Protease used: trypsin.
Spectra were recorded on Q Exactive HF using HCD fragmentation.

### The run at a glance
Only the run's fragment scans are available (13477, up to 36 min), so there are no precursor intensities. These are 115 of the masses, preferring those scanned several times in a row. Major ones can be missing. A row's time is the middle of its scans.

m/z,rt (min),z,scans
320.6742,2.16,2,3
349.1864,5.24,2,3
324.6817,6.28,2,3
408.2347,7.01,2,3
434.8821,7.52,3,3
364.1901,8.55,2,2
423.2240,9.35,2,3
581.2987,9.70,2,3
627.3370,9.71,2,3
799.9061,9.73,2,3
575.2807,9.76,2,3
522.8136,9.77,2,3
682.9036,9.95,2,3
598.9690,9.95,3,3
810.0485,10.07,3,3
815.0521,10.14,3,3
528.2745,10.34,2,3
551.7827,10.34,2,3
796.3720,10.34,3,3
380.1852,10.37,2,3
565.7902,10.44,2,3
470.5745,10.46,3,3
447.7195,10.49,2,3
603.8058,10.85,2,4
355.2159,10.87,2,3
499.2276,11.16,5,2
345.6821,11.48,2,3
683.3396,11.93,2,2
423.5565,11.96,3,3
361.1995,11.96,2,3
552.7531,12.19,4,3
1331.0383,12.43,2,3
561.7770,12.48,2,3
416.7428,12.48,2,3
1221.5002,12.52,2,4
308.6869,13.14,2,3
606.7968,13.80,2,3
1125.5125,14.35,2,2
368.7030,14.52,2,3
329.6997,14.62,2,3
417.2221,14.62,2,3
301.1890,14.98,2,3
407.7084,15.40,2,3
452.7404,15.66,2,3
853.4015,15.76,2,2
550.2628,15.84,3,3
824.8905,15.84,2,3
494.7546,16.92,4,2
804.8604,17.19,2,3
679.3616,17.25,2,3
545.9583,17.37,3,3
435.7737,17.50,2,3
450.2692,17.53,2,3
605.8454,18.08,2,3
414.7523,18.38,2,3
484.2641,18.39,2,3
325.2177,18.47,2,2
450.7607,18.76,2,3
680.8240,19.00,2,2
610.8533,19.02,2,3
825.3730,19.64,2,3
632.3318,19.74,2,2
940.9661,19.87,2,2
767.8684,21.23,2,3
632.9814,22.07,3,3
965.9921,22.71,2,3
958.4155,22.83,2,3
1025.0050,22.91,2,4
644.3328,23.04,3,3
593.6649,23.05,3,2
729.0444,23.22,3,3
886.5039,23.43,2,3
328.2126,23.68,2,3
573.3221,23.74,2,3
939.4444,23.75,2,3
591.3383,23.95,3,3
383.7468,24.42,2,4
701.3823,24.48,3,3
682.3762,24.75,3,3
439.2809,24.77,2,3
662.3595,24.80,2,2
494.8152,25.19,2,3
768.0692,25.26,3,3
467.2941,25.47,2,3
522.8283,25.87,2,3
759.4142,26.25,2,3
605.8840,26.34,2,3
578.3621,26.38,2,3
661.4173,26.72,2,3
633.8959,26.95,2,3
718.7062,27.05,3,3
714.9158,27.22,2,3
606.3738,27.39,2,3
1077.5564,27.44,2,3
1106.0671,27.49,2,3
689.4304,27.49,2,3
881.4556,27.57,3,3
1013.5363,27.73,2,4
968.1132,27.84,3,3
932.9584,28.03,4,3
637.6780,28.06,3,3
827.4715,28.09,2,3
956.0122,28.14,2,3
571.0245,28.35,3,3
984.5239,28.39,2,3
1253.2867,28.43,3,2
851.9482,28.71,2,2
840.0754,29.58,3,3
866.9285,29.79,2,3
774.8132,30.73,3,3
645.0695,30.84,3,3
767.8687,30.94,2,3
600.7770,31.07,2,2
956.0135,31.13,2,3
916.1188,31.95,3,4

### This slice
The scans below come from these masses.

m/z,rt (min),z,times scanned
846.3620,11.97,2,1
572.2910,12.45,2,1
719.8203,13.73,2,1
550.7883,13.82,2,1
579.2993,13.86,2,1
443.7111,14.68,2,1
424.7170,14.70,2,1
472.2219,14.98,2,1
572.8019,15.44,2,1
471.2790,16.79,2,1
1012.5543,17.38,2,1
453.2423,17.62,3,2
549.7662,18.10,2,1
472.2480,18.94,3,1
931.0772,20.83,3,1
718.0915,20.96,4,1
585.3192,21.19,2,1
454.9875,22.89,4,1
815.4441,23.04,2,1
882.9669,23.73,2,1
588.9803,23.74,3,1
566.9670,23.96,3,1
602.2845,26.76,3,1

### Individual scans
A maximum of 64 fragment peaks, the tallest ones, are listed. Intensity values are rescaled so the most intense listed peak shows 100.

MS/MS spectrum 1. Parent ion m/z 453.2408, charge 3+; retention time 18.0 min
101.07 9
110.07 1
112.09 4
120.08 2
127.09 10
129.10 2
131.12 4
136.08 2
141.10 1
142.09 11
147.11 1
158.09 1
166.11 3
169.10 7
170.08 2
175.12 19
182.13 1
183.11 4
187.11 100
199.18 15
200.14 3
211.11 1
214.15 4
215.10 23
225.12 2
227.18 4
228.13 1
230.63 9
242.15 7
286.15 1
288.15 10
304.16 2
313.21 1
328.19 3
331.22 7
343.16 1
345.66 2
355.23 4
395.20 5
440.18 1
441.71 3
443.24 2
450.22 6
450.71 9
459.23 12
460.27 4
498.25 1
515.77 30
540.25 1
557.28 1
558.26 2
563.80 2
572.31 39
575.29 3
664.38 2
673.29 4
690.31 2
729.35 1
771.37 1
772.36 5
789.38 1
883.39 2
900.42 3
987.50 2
Fragment ions: y1 +R at 175.12 | y2 +R at 331.22 | y2^2 at 166.11 | y3 +E at 460.27 | y3^2 at 230.63 | y4 +D at 575.29 | y4^2 at 288.15 | y5 +D at 690.31 | y5^2 at 345.66 | y6 +V at 789.38 | y6^2 at 395.20 | y7^2 +Q at 459.23 | y8^2 +L at 515.77 | y9^2 +L at 572.31 | b2 +DV at 215.10 | b3 +L at 328.19 | y1-NH3 at 158.09 | y2-H2O at 313.21 | y3-NH3 at 443.24 | y4-H2O at 557.28 | y4-NH3 at 558.26 | y5-NH3 at 673.29 | y6-H2O at 771.37 | y6-NH3 at 772.36 | y7-NH3 at 900.42 | y7-H2O^2 at 450.22 | y7-NH3^2 at 450.71 | a2 at 187.11 | LL-CO internal at 199.18 | QV-CO internal at 200.14 | LQ-CO internal at 214.15 | LL internal at 227.18 | QV internal at 228.13 | LQ internal at 242.15 | ER internal at 286.15 | QVD internal at 343.16 | LLQ internal at 355.23 | Q immonium at 101.07 | R-NH3 immonium at 112.09
Top candidate: DVLLQVDDERR (high)

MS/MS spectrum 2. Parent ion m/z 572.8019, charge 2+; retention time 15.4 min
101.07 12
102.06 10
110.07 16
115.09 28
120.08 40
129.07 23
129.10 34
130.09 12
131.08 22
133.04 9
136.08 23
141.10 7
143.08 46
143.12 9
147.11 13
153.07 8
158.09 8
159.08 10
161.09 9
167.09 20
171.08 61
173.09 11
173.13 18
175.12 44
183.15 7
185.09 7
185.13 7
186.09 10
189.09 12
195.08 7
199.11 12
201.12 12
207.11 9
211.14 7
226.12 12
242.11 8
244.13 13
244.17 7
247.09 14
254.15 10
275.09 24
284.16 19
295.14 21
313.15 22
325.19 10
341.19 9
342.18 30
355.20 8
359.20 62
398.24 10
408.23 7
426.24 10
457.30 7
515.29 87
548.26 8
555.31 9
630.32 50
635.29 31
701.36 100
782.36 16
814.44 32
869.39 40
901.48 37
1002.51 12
Fragment ions: y1 +R at 175.12 | y3 +PS at 359.20 | y5 +GV at 515.29 | y7 +AD at 701.36 | y8 +L at 814.44 | y9 +S at 901.48 | b2 +AA at 143.08 | b3 +T at 244.13 | y1-NH3 at 158.09 | y3-H2O at 341.19 | y3-NH3 at 342.18 | b3-H2O at 226.12 | b4-H2O at 313.15 | b5-H2O at 426.24 | a2 at 115.09 | TS-CO internal at 161.09 | TS-H2O internal at 171.08 | AT internal at 173.09 | SL-CO internal at 173.13 | PS internal at 185.09 | LA internal at 185.13 | TS internal at 189.09 | SL internal at 201.12 | GVP internal at 254.15 | VPS internal at 284.16
Top candidate: AATSLADGVPSR (high)

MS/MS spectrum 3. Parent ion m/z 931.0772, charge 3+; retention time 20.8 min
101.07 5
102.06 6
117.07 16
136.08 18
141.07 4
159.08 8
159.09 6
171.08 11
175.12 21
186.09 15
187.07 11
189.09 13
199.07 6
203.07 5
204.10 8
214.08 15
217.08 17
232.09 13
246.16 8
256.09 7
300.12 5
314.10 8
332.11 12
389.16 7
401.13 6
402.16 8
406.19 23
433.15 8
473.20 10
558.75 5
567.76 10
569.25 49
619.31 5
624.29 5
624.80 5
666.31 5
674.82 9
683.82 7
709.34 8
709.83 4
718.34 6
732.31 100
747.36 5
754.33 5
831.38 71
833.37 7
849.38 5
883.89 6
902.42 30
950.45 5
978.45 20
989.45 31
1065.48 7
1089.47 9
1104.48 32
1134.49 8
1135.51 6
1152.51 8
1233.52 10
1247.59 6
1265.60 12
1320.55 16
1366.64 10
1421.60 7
Fragment ions: y1 +R at 175.12 | y2 +A at 246.16 | y3 +C[Carbamidomethyl] at 406.19 | y4 +Y at 569.25 | y5 +Y at 732.31 | b2 +ST at 189.09 | y3-NH3 at 389.16 | b2-H2O at 171.08 | b16-H2O^2 at 883.89 | E immonium at 102.06 | Y immonium at 136.08
Top candidate: STSTAYM[Oxidation]ELSSLRPEDTATYYC[Carbamidomethyl]AR with an M+2 precursor (fairly high)

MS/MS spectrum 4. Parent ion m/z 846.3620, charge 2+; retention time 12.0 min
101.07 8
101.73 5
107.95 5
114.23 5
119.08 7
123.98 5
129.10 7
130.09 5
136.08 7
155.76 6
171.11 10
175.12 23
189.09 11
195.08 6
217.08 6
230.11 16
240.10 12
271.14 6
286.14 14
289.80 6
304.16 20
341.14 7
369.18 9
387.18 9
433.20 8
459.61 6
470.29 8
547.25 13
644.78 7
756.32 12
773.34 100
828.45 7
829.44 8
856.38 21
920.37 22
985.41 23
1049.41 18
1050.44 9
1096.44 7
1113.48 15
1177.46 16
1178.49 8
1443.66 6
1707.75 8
Fragment ions: y1 +R at 175.12 | y2 +E at 304.16 | y3 +E at 433.20 | y4 +N at 547.25 | y6 +PE at 773.34 | y7 +M[Oxidation] at 920.37 | y8 +E at 1049.41 | y9 +Q at 1177.46 | b2 +LG at 171.11 | b3 +D at 286.14 | b4 +T at 387.18 | y6-NH3 at 756.32 | y7-CH4SO at 856.38 | y8-CH4SO at 985.41 | y9-CH4SO at 1113.48 | b4-H2O at 369.18 | DT-CO internal at 189.09 | DT internal at 217.08 | TQ internal at 230.11 | PEN internal at 341.14 | Q immonium at 101.07
Top candidate: LGDTQQEM[Oxidation]PENEER (high)

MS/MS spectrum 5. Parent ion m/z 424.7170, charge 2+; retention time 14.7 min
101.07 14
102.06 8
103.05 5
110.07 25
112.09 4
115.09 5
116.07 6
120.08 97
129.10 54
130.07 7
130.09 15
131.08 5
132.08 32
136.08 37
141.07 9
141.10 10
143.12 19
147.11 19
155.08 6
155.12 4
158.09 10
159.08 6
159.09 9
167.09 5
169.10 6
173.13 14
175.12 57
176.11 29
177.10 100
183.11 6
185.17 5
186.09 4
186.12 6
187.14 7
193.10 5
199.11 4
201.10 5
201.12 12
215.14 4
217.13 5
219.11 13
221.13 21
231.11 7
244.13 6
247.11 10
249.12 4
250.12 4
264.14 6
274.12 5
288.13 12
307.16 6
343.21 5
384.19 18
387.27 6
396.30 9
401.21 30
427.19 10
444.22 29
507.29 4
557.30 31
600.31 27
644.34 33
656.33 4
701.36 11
Fragment ions: y1 +R at 175.12 | y3 +PD[Carbamidomethyl] at 444.22 | y5 +GV at 600.31 | y6 +T at 701.36 | b2 +FT at 249.12 | y1-NH3 at 158.09 | y3-NH3 at 427.19 | b2-H2O at 231.11 | b3-H2O at 288.13 | a2 at 221.13 | R-NH3 immonium at 112.09 | F immonium at 120.08
Top candidate: FTGVPD[Carbamidomethyl]R (low)

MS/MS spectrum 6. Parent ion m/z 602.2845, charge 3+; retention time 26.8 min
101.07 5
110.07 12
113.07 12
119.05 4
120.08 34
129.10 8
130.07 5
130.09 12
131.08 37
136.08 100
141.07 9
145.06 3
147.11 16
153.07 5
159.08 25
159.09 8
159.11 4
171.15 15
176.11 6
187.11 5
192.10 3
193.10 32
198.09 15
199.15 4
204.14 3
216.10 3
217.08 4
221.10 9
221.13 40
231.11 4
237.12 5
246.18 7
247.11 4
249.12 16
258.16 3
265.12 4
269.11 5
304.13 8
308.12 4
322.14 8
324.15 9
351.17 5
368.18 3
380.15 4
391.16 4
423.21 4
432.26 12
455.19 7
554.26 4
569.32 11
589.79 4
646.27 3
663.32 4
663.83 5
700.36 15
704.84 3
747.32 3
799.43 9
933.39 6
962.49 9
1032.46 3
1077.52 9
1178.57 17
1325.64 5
Fragment ions: y1 +K at 147.11 | y2 +V at 246.18 | y3 +W at 432.26 | y4 +H at 569.32 | y5 +M at 700.36 | y6 +V at 799.43 | y7 +Y at 962.49 | y8 +S[Formyl] at 1077.52 | y9 +T at 1178.57 | y9^2 at 589.79 | y10 +F at 1325.64 | y10^2 at 663.32 | b2 +AS at 159.08 | b3 +G at 216.10 | y1-H2O at 129.10 | y1-NH3 at 130.09 | y11-H2O^2 at 704.84 | b2-H2O at 141.07 | b3-H2O at 198.09 | a2 at 131.08 | SG internal at 145.06 | GY-CO internal at 193.10 | TS[Formyl] internal at 217.08 | GY internal at 221.10 | TF-CO internal at 221.13 | TF-H2O internal at 231.11 | YT-CO internal at 237.12 | YT-H2O internal at 247.11 | TF internal at 249.12 | YT internal at 265.12 | MH internal at 269.11 | GYT-H2O internal at 304.13 | SGY internal at 308.12 | GYT internal at 322.14 | HW internal at 324.15 | VMH internal at 368.18 | TS[Formyl]Y internal at 380.15 | MHW internal at 455.19 | VMHW internal at 554.26 | H immonium at 110.07 | F immonium at 120.08 | Y immonium at 136.08 | W immonium at 159.09 | y10^2+i at 663.83
Top candidate: ASGYTFTS[Formyl]YVMHWVK (fairly high)

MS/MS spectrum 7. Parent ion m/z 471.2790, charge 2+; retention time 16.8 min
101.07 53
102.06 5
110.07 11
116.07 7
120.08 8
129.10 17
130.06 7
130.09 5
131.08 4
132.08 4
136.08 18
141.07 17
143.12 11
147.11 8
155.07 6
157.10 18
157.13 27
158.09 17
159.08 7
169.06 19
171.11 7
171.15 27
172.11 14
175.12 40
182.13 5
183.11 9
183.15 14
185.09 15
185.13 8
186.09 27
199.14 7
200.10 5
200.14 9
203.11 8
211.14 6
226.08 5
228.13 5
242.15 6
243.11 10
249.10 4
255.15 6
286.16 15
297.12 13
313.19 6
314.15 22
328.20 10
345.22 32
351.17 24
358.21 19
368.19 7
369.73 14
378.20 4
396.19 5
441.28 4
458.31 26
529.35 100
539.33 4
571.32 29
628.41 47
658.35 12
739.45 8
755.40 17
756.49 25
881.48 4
Fragment ions: y1 +R at 175.12 | y3 +GI at 345.22 | y4 +I at 458.31 | y5 +A at 529.35 | y6 +V at 628.41 | b2 +AN at 186.09 | b3 +Q at 314.15 | y3-NH3 at 328.20 | y4-NH3 at 441.28 | y7-NH3 at 739.45 | b2-NH3 at 169.06 | b3-NH3 at 297.12 | b4-NH3 at 396.19 | a2 at 158.09 | VA-CO internal at 143.12 | AI-CO internal at 157.13 | VA internal at 171.11 | AI internal at 185.13 | QV-CO internal at 200.14 | QV internal at 228.13 | AIG internal at 242.15 | NQ internal at 243.11 | Q immonium at 101.07
Top candidate: ANQVAIGIR (high)

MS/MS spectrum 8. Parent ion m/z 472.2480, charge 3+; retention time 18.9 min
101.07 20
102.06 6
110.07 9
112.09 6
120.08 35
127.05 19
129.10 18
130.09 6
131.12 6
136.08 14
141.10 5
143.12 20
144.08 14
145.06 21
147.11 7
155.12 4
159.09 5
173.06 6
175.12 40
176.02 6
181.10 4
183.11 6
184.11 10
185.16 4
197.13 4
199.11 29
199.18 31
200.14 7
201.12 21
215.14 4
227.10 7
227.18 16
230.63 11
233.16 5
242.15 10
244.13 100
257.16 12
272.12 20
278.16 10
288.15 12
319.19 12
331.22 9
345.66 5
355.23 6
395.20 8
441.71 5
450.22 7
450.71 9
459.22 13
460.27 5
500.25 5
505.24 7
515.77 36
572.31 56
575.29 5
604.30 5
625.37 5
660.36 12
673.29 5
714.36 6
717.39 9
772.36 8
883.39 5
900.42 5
Against scan 1, this peptide measures about 57.02 Da heavier. Recurring here: scan 1's y3^2, y4, y4^2, y5^2, y6^2, y7^2, y8^2 and y9^2. Shifted by that mass: scan 1's b2 to 272.12.
Fragment ions: y1 +R at 175.12 | y2 +R at 331.22 | y3^2 +E at 230.63 | y4 +D at 575.29 | y4^2 at 288.15 | y5^2 +D at 345.66 | y6^2 +V at 395.20 | y7^2 +Q at 459.22 | y8^2 +L at 515.77 | y9^2 +L at 572.31 | b1 +[Carbamidomethyl]-D at 173.06 | b2 +V at 272.12 | y5-NH3 at 673.29 | y6-NH3 at 772.36 | y7-NH3 at 900.42 | y7-H2O^2 at 450.22 | y7-NH3^2 at 450.71 | a1 at 145.06 | a2 at 244.13 | LL-CO internal at 199.18 | LL internal at 227.18 | LQ internal at 242.15 | LLQ internal at 355.23 | Q immonium at 101.07 | E immonium at 102.06 | R-NH3 immonium at 112.09
Top candidate: [Carbamidomethyl]-DVLLQVDDERR (fairly high)

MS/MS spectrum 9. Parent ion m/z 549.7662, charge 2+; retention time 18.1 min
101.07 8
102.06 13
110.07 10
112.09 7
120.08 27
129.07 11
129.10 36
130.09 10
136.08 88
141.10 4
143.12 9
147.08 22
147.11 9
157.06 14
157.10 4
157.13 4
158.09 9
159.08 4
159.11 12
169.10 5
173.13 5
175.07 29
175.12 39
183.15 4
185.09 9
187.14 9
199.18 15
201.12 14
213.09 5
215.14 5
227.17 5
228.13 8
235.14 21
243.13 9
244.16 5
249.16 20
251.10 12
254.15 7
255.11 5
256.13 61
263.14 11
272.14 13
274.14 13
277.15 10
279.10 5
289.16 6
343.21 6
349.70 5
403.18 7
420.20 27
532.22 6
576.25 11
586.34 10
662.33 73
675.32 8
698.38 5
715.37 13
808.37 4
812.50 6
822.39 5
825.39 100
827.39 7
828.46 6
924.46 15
Fragment ions: y1 +R at 175.12 | y2 +N at 289.16 | y3 +M at 420.20 | y5 +LE at 662.33 | y6 +Y at 825.39 | y7 +V at 924.46 | b2 +SS at 175.07 | b3 +V at 274.14 | y1-NH3 at 158.09 | y2-NH3 at 272.14 | y3-NH3 at 403.18 | y4-NH3 at 532.22 | y6-NH3 at 808.37 | b2-H2O at 157.06 | b3-H2O at 256.13 | a2 at 147.08 | LE-CO internal at 215.14 | VY-CO internal at 235.14 | LE internal at 243.13 | YL-CO internal at 249.16 | VY internal at 263.14 | YL internal at 277.15 | E immonium at 102.06 | R-NH3 immonium at 112.09 | Y immonium at 136.08
Top candidate: SSVYLEMNR (high)

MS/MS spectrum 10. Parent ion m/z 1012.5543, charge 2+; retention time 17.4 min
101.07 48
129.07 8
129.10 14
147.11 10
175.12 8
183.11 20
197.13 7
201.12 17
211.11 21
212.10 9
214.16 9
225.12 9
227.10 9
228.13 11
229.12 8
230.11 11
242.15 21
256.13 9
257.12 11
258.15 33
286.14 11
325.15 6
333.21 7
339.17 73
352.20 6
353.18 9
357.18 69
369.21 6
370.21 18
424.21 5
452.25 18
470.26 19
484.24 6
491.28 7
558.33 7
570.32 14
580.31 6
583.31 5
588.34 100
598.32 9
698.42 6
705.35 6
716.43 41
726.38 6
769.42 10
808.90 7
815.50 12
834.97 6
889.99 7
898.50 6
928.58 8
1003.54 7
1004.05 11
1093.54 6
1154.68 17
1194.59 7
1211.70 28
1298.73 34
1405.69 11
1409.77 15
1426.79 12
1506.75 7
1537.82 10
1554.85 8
Fragment ions: y1 +K at 147.11 | y3 +SV at 333.21 | y5 +GT at 491.28 | y6 +P at 588.34 | y7 +K at 716.43 | y8 +V at 815.50 | y9 +L at 928.58 | y11 +PE at 1154.68 | y12 +G at 1211.70 | y13 +S at 1298.73 | y14 +Q at 1426.79 | y15 +Q at 1554.85 | y17^2 +QL at 898.50 | b2 +EV at 229.12 | b3 +Q at 357.18 | b4 +L at 470.26 | b5 +Q at 598.32 | b6 +Q at 726.38 | y1-H2O at 129.10 | y6-H2O at 570.32 | y7-H2O at 698.42 | y14-NH3 at 1409.77 | y15-NH3 at 1537.82 | y15-NH3^2 at 769.42 | y17-NH3^2 at 889.99 | b2-H2O at 211.11 | b3-H2O at 339.17 | b4-H2O at 452.25 | b5-H2O at 580.31 | a2 at 201.12 | parent-H2O^2 at 1003.54 | parent-NH3^2 at 1004.05 | QL-CO internal at 214.16 | PE internal at 227.10 | VQ internal at 228.13 | QL internal at 242.15 | PGT internal at 256.13 | QQ internal at 257.12 | QLQ internal at 370.21 | Q immonium at 101.07
Top candidate: EVQLQQSGPELVKPGTSVK (medium)

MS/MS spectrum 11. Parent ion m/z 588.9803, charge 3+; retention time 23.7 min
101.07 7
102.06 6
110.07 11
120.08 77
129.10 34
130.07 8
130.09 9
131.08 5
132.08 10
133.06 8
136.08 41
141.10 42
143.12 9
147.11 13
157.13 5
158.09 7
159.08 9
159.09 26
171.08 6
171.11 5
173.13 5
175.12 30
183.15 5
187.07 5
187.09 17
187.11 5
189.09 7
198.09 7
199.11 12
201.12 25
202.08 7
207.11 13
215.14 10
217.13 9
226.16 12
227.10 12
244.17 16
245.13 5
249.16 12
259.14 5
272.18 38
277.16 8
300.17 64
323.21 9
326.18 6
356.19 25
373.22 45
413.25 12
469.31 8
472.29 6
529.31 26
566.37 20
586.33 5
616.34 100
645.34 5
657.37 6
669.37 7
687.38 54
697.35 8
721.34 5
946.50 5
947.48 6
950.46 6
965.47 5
Fragment ions: y1 +R at 175.12 | y3 +PT at 373.22 | y5 +GV at 529.31 | y6 +S at 616.34 | y7 +A at 687.38 | b2 +LW at 300.17 | b3 +I at 413.25 | b8 at 965.47 | y1-NH3 at 158.09 | y2-NH3 at 259.14 | y3-NH3 at 356.19 | y7-H2O at 669.37 | b5-H2O at 645.34 | a2 at 272.18 | AS-CO internal at 131.08 | AS internal at 159.08 | ST-H2O internal at 171.08 | PT-CO internal at 171.11 | ST internal at 189.09 | PT internal at 199.11 | SN internal at 202.08 | IY-CO internal at 249.16 | IY internal at 277.16 | Y immonium at 136.08 | W immonium at 159.09
Top candidate: LWIYSTSNLASGVPTR (high)

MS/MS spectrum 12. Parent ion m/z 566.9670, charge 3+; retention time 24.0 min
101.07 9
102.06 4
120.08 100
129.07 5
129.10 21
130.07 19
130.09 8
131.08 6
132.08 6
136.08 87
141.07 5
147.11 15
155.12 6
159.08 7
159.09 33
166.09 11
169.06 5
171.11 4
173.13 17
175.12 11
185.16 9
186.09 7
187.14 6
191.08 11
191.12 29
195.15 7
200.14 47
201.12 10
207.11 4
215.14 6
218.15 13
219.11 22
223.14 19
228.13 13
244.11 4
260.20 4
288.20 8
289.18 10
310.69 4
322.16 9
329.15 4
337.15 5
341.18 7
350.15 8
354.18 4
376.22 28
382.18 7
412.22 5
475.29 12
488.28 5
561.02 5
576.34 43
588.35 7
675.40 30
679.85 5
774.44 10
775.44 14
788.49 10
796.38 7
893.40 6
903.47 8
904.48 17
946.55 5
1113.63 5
Fragment ions: y1 +K at 147.11 | y2 +A at 218.15 | y3 +A at 289.18 | y4 +S at 376.22 | y5 +V at 475.29 | y6 +T at 576.34 | y7 +V at 675.40 | y8 +L at 788.49 | y10 +GT at 946.55 | b2 +FA at 219.11 | b3 +Y at 382.18 | y1-H2O at 129.10 | y1-NH3 at 130.09 | y2-H2O at 200.14 | y2-NH3 at 201.12 | y12-H2O at 1113.63 | b8-H2O at 893.40 | a2 at 191.12 | a3 at 354.18 | GT-CO internal at 131.08 | GT-H2O internal at 141.07 | GT internal at 159.08 | GQ internal at 186.09 | TL-CO internal at 187.14 | TL internal at 215.14 | WG internal at 244.11 | YW-CO internal at 322.16 | YW internal at 350.15 | Q immonium at 101.07 | F immonium at 120.08 | Y immonium at 136.08 | W immonium at 159.09
Top candidate: FAYWGQGTLVTVSAAK (high)

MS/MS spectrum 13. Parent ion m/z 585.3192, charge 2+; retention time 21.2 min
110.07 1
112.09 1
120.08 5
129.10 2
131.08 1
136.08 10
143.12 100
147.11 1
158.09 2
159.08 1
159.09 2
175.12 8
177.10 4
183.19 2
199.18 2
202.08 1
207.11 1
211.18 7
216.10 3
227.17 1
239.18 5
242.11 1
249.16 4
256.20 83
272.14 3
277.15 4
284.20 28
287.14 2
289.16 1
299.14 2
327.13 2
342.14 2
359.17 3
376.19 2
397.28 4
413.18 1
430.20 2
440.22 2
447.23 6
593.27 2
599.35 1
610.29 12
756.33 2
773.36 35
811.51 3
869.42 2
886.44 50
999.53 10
Fragment ions: y1 +R at 175.12 | y2 +N at 289.16 | y3 +S at 376.19 | y4 +A at 447.23 | y5 +Y at 610.29 | y6 +Y at 773.36 | y7 +I at 886.44 | y8 +L at 999.53 | b2 +[Carbamidomethyl]-LL at 284.20 | b3 +I at 397.28 | y1-NH3 at 158.09 | y2-NH3 at 272.14 | y3-NH3 at 359.17 | y4-NH3 at 430.20 | y5-NH3 at 593.27 | y6-NH3 at 756.33 | y7-NH3 at 869.42 | a1 at 143.12 | a2 at 256.20 | AS-CO internal at 131.08 | AS internal at 159.08 | LI-CO internal at 199.18 | SN internal at 202.08 | LI internal at 227.17 | IY-CO internal at 249.16 | IY internal at 277.15 | YY-CO internal at 299.14 | YY internal at 327.13 | IYY internal at 440.22 | R-NH3 immonium at 112.09 | Y immonium at 136.08
Top candidate: [Carbamidomethyl]-LLIYYASNR (fairly high)

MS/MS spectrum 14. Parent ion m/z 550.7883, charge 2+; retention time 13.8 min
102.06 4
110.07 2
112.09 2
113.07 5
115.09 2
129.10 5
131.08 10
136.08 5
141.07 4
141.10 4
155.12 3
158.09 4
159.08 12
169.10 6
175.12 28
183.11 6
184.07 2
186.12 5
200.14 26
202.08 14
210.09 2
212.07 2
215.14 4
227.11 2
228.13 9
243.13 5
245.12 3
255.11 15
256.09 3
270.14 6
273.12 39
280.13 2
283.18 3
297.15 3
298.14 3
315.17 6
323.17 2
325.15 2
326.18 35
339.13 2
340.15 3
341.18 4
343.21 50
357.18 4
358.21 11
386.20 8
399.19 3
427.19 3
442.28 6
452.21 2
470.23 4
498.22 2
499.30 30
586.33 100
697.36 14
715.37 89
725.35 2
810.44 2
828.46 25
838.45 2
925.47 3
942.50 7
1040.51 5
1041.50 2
Fragment ions: y1 +R at 175.12 | y3 +PA at 343.21 | y4 +V at 442.28 | y5 +G at 499.30 | y6 +S at 586.33 | y7 +E at 715.37 | y8 +L at 828.46 | y9 +N at 942.50 | b2 +AS at 159.08 | b3 +N at 273.12 | b4 +L at 386.20 | y1-NH3 at 158.09 | y3-NH3 at 326.18 | y7-H2O at 697.36 | y8-H2O at 810.44 | y9-NH3 at 925.47 | b2-H2O at 141.07 | b3-H2O at 255.11 | b3-NH3 at 256.09 | b5-NH3 at 498.22 | a2 at 131.08 | a3 at 245.12 | a4 at 358.21 | PA-CO internal at 141.10 | PA internal at 169.10 | SN-H2O internal at 184.07 | NL-CO internal at 200.14 | SN internal at 202.08 | LE-CO internal at 215.14 | NL internal at 228.13 | LE internal at 243.13 | SNL-H2O internal at 297.15 | SNL internal at 315.17 | SGVP internal at 341.18 | NLE internal at 357.18 | E immonium at 102.06 | R-NH3 immonium at 112.09
Top candidate: ASNLESGVPAR (high)

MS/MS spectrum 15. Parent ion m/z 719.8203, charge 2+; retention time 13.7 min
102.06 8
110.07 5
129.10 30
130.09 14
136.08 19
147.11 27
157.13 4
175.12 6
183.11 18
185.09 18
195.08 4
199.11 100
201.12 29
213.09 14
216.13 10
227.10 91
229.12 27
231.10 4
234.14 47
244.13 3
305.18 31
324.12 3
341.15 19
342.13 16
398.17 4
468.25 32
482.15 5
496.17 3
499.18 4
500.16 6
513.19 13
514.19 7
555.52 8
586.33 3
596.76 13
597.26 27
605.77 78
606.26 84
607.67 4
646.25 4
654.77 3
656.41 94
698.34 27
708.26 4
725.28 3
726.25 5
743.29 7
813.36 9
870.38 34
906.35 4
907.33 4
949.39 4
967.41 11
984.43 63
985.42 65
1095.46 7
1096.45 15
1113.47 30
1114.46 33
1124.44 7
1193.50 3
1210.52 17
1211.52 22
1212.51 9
Fragment ions: y1 +K at 147.11 | y2 +S at 234.14 | y3 +A at 305.18 | y4 +Y at 468.25 | y6 +TE at 698.34 | y7 +D at 813.36 | y8 +G at 870.38 | y9 +N at 984.43 | y10 +E at 1113.47 | y11 +P at 1210.52 | y11^2 at 605.77 | b2 +ID at 229.12 | y1-H2O at 129.10 | y1-NH3 at 130.09 | y2-H2O at 216.13 | y9-NH3 at 967.41 | y10-H2O at 1095.46 | y10-NH3 at 1096.45 | y11-NH3 at 1193.50 | y11-H2O^2 at 596.76 | y11-NH3^2 at 597.26 | y12-NH3^2 at 654.77 | a2 at 201.12 | DP-CO internal at 185.09 | PE-CO internal at 199.11 | DP internal at 213.09 | PE internal at 227.10 | TE internal at 231.10 | DPE-H2O internal at 324.12 | PEN internal at 341.15 | DPE internal at 342.13 | PENG internal at 398.17 | PENGD internal at 513.19 | E immonium at 102.06 | Y immonium at 136.08 | y11^2+i at 606.26 | y11+i at 1211.52
Top candidate: IDPENGDTEYASK (high)

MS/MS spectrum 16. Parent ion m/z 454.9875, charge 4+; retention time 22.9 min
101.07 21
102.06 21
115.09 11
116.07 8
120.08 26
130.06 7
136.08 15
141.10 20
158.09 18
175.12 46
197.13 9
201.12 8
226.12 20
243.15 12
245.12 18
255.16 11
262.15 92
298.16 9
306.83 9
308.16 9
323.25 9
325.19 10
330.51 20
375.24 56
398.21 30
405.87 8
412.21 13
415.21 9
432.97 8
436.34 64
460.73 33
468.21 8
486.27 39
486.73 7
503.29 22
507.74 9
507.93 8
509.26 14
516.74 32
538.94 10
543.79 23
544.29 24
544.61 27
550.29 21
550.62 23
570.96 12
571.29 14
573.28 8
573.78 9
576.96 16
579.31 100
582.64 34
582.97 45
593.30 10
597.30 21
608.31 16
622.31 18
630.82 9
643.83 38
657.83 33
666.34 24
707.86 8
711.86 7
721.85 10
Fragment ions: y1 +R at 175.12 | y2 +S at 262.15 | y3 +L at 375.24 | y4 +Q at 503.29 | y9^2 at 516.74 | y10^2 +L at 573.28 | y1-NH3 at 158.09 | y2-NH3 at 245.12 | y4-NH3 at 486.27 | y4-H2O^2 at 243.15 | y9-H2O^2 at 507.74 | a2 at 141.10 | PQV internal at 325.19 | Q immonium at 101.07 | Y immonium at 136.08 | y10^2+i at 573.78
Top candidate: APQVYILPPPAEQLSR with a calcium ion in place of two protons (+37.947 Da); the site is not settled (low)

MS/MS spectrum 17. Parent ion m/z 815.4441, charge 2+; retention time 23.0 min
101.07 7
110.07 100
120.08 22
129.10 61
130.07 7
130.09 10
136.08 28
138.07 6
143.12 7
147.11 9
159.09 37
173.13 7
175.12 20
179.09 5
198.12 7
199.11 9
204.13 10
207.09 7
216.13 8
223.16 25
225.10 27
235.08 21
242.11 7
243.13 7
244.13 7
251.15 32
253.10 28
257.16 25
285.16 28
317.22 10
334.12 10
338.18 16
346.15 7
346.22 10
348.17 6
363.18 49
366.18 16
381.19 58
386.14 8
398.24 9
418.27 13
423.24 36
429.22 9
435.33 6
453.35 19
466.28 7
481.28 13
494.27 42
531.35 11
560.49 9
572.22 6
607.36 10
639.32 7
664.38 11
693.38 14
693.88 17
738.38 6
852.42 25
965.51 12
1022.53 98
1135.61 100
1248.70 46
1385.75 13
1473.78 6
Fragment ions: y1 +R at 175.12 | y2 +Y at 338.18 | y4 +LR at 607.36 | b4 at 494.27 | b9 at 1022.53 | b10 +L at 1135.61 | b8-NH3^2 at 423.24 | a4 at 466.28 | HID internal at 366.18 | H immonium at 110.07 | Y immonium at 136.08
Top candidate: KHIDPLTGC[Carbamidomethyl]LRYR with an M+1 precursor (very low)

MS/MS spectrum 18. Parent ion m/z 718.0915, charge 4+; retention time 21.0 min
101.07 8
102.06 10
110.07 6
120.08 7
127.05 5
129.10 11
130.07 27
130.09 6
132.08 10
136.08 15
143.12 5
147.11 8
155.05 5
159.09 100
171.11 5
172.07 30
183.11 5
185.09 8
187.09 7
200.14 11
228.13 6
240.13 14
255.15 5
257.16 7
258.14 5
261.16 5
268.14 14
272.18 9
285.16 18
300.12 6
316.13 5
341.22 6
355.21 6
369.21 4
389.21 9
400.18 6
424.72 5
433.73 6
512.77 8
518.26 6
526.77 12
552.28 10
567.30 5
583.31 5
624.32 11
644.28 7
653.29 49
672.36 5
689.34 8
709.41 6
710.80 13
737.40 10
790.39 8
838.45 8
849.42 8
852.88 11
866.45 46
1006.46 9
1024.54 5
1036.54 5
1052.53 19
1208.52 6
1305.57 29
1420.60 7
Fragment ions: y1 +K at 147.11 | y3 +NQ at 389.21 | y4 +Y at 552.28 | y5 +H at 689.34 | y6 +T at 790.39 | y8 +SE at 1006.46 | y10 +SD at 1208.52 | y11 +P at 1305.57 | y11^2 at 653.29 | y12 +D at 1420.60 | y12^2 at 710.80 | y15^2 +GNI at 852.88 | b5 at 567.30 | b6 +G at 624.32 | b7 +L at 737.40 | b7^2 at 369.21 | b8 +E at 866.45 | b8^2 at 433.73 | b9 +W at 1052.53 | b9^2 at 526.77 | b10^2 +I at 583.31 | y1-H2O at 129.10 | y1-NH3 at 130.09 | y2-H2O at 257.16 | y2-NH3 at 258.14 | y11-H2O^2 at 644.28 | b2-NH3 at 268.14 | b8-NH3 at 849.42 | b8-H2O^2 at 424.72 | a1 at 101.07 | a7 at 709.41 | a8 at 838.45 | a9 at 1024.54 | GL-CO internal at 143.12 | GL internal at 171.11 | GN internal at 172.07 | PS internal at 185.09 | NI-CO internal at 200.14 | NI internal at 228.13 | DPS internal at 300.12 | EW internal at 316.13 | GNID internal at 400.18 | E immonium at 102.06 | H immonium at 110.07 | Y immonium at 136.08 | W immonium at 159.09
Top candidate: QRPGQGLEWIGNIDPSDSETHYNQK (medium)

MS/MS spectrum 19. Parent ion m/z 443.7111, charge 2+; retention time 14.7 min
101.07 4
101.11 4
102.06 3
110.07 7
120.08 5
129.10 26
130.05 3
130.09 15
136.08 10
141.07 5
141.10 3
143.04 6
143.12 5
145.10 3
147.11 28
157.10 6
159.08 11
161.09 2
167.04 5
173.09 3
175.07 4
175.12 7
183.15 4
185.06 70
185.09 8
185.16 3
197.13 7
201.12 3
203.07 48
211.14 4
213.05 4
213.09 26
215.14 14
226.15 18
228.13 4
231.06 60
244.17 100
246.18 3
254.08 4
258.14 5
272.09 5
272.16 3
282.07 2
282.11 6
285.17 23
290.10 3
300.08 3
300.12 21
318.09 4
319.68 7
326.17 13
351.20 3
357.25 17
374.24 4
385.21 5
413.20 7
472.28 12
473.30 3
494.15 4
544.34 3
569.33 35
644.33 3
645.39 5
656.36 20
Fragment ions: y1 +K at 147.11 | y2 +P at 244.17 | y3 +L at 357.25 | y4 +D at 472.28 | y5 +P at 569.33 | y5^2 at 285.17 | y6 +S at 656.36 | b2 +DD at 231.06 | b3 +S at 318.09 | y1-H2O at 129.10 | y1-NH3 at 130.09 | y2-H2O at 226.15 | y6-H2O^2 at 319.68 | b2-H2O at 213.05 | b3-H2O at 300.08 | a2 at 203.07 | a3 at 290.10 | SP-CO internal at 157.10 | LP-CO internal at 183.15 | SP internal at 185.09 | LP internal at 211.14 | PD internal at 213.09 | DSP-H2O internal at 282.11 | DSP internal at 300.12 | PDL internal at 326.17 | SPDL internal at 413.20 | K immonium at 101.11
Top candidate: DDSPDLPK (high)

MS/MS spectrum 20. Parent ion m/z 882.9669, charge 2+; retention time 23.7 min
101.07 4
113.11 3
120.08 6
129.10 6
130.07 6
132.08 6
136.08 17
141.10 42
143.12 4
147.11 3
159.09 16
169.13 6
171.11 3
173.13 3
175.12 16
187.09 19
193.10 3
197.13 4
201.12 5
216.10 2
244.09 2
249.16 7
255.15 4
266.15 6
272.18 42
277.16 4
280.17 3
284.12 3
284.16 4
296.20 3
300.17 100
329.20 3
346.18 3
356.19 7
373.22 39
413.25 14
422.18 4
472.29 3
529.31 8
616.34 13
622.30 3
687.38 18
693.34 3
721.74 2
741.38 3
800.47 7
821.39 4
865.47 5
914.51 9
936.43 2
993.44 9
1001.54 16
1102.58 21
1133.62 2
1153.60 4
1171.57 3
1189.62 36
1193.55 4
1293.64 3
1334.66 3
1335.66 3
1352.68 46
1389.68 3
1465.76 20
Same neutral mass as scan 11, in a different charge state and at about the same time. Shared peaks include scan 11's b2, b3, y1, y3, y5, y6 and y7.
Fragment ions: y1 +R at 175.12 | y3 +PT at 373.22 | y4 +V at 472.29 | y5 +G at 529.31 | y6 +S at 616.34 | y7 +A at 687.38 | y8 +L at 800.47 | y9 +N at 914.51 | y10 +S at 1001.54 | y11 +T at 1102.58 | y12 +S at 1189.62 | y13 +Y at 1352.68 | y14 +I at 1465.76 | b2 +LW at 300.17 | b3 +I at 413.25 | b12 at 1293.64 | y3-NH3 at 356.19 | y13-H2O at 1334.66 | y13-NH3 at 1335.66 | a2 at 272.18 | VP-CO internal at 169.13 | VP internal at 197.13 | ASG internal at 216.10 | IY-CO internal at 249.16 | IY internal at 277.16 | Y immonium at 136.08 | W immonium at 159.09
Top candidate: LWIYSTSNLASGVPTR (high)

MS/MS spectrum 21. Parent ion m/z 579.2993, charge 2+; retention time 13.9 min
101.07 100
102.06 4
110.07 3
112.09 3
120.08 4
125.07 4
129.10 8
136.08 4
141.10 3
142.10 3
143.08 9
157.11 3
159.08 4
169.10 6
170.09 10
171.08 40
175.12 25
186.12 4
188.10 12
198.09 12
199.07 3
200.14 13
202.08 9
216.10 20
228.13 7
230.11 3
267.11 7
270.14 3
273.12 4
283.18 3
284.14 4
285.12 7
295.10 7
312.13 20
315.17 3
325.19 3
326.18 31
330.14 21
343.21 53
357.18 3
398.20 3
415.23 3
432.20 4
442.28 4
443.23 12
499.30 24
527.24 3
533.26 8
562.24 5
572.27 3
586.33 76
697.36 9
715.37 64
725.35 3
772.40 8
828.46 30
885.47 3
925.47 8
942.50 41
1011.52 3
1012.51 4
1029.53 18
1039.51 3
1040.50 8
Against scan 14, the neutral mass is about 57.02 Da heavier. Shared peaks include scan 14's y1, y3, y4, y5, y6, y7, y8 and y9. Shifted by that mass: that scan's b2 to 216.10, b3 to 330.14, b4 to 443.23.
Fragment ions: y1 +R at 175.12 | y3 +PA at 343.21 | y4 +V at 442.28 | y5 +G at 499.30 | y6 +S at 586.33 | y7 +E at 715.37 | y8 +L at 828.46 | y9 +N at 942.50 | y10 +S at 1029.53 | b2 +[Carbamidomethyl]-AS at 216.10 | b3 +N at 330.14 | b4 +L at 443.23 | b5 +E at 572.27 | y1-H2O at 157.11 | y3-NH3 at 326.18 | y7-H2O at 697.36 | y9-NH3 at 925.47 | y10-H2O at 1011.52 | y10-NH3 at 1012.51 | b2-H2O at 198.09 | b3-H2O at 312.13 | a1 at 101.07 | a2 at 188.10 | a4 at 415.23 | PA-CO internal at 141.10 | PA internal at 169.10 | NL-CO internal at 200.14 | SN internal at 202.08 | NL internal at 228.13 | SNL internal at 315.17 | NLE internal at 357.18 | E immonium at 102.06 | R-NH3 immonium at 112.09
Top candidate: [Carbamidomethyl]-ASNLESGVPAR (fairly high)

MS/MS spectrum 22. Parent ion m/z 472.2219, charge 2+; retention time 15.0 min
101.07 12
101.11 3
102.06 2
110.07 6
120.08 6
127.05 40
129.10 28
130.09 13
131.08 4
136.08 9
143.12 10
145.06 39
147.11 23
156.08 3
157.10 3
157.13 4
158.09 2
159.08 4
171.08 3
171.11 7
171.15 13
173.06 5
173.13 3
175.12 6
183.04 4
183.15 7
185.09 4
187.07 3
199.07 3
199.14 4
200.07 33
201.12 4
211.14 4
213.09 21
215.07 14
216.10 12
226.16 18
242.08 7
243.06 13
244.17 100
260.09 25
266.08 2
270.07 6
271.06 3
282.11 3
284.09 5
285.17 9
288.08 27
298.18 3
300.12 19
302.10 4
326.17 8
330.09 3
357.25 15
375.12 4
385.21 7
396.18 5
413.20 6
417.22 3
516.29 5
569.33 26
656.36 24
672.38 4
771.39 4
Relative to scan 19, the neutral mass is about 57.02 Da heavier. Shared peaks include scan 19's y1, y2, y3, y5, y5^2 and y6. Shifted by that mass: that scan's b2 to 288.08, b3 to 375.12.
Fragment ions: y1 +K at 147.11 | y2 +P at 244.17 | y3 +L at 357.25 | y5 +PD at 569.33 | y5^2 at 285.17 | y6 +S at 656.36 | y7 +D at 771.39 | b1 +[Carbamidomethyl]-D at 173.06 | b2 +D at 288.08 | b3 +S at 375.12 | y1-H2O at 129.10 | y1-NH3 at 130.09 | y2-H2O at 226.16 | b2-H2O at 270.07 | a1 at 145.06 | a2 at 260.09 | SP-CO internal at 157.10 | LP-CO internal at 183.15 | SP internal at 185.09 | LP internal at 211.14 | PD internal at 213.09 | DSP-H2O internal at 282.11 | DSP internal at 300.12 | PDL internal at 326.17 | SPDL internal at 413.20 | K immonium at 101.11
Top candidate: [Carbamidomethyl]-DDSPDLPK (medium); else D[Carbamidomethyl]DSPDLPK (very low)

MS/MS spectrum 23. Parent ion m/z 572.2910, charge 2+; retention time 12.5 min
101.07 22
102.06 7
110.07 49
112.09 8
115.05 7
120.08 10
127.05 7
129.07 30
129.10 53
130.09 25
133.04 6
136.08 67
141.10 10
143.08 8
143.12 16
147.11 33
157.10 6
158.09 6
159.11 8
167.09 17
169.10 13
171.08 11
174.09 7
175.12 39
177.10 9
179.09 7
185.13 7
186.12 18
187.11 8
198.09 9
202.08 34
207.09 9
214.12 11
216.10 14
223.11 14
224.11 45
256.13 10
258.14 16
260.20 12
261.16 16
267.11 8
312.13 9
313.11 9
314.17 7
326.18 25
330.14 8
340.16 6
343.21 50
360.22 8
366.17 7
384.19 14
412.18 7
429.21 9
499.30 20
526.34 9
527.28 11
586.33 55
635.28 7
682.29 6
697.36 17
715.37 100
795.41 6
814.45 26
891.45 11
Relative to scan 21, the neutral mass is about 14.02 Da lighter. Recurring here: scan 21's y1, y3, y5, y6 and y7. Shifted by that mass: scan 21's b2 to 202.08, b4 to 429.21.
Fragment ions: y1 +R at 175.12 | y3 +PA at 343.21 | y5 +GV at 499.30 | y6 +S at 586.33 | y7 +E at 715.37 | b1 +[Carbamyl]-A at 115.05 | b2 +S at 202.08 | b4 +NL at 429.21 | y1-NH3 at 158.09 | y3-NH3 at 326.18 | y7-H2O at 697.36 | b4-NH3 at 412.18 | a2 at 174.09 | E immonium at 102.06 | R-NH3 immonium at 112.09
Top candidate: [Carbamyl]-ASNLESGVPAR (fairly high)

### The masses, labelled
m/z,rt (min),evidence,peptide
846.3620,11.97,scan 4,LGDTQQEM[Oxidation]PENEER
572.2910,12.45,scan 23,[Carbamyl]-ASNLESGVPAR
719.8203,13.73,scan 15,IDPENGDTEYASK
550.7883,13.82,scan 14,ASNLESGVPAR
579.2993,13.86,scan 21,[Carbamidomethyl]-ASNLESGVPAR
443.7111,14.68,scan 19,DDSPDLPK
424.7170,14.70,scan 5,FTGVPD[Carbamidomethyl]R (uncertain)
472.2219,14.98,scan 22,[Carbamidomethyl]-DDSPDLPK (site uncertain)
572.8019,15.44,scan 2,AATSLADGVPSR
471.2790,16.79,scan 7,ANQVAIGIR
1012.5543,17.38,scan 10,EVQLQQSGPELVKPGTSVK (uncertain)
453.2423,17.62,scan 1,DVLLQVDDERR
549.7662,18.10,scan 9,SSVYLEMNR
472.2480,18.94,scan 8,[Carbamidomethyl]-DVLLQVDDERR
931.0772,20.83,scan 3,STSTAYM[Oxidation]ELSSLRPEDTATYYC[Carbamidomethyl]AR with an M+2 precursor
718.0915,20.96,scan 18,QRPGQGLEWIGNIDPSDSETHYNQK (uncertain)
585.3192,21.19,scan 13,[Carbamidomethyl]-LLIYYASNR
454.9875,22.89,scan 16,APQVYILPPPAEQLSR with a calcium ion in place of two protons (+37.947 Da) (unlocalised) (only a guess)
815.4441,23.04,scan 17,KHIDPLTGC[Carbamidomethyl]LRYR with an M+1 precursor (only a guess)
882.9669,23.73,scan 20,LWIYSTSNLASGVPTR
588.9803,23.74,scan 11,LWIYSTSNLASGVPTR
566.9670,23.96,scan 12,FAYWGQGTLVTVSAAK
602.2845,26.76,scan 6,ASGYTFTS[Formyl]YVMHWVK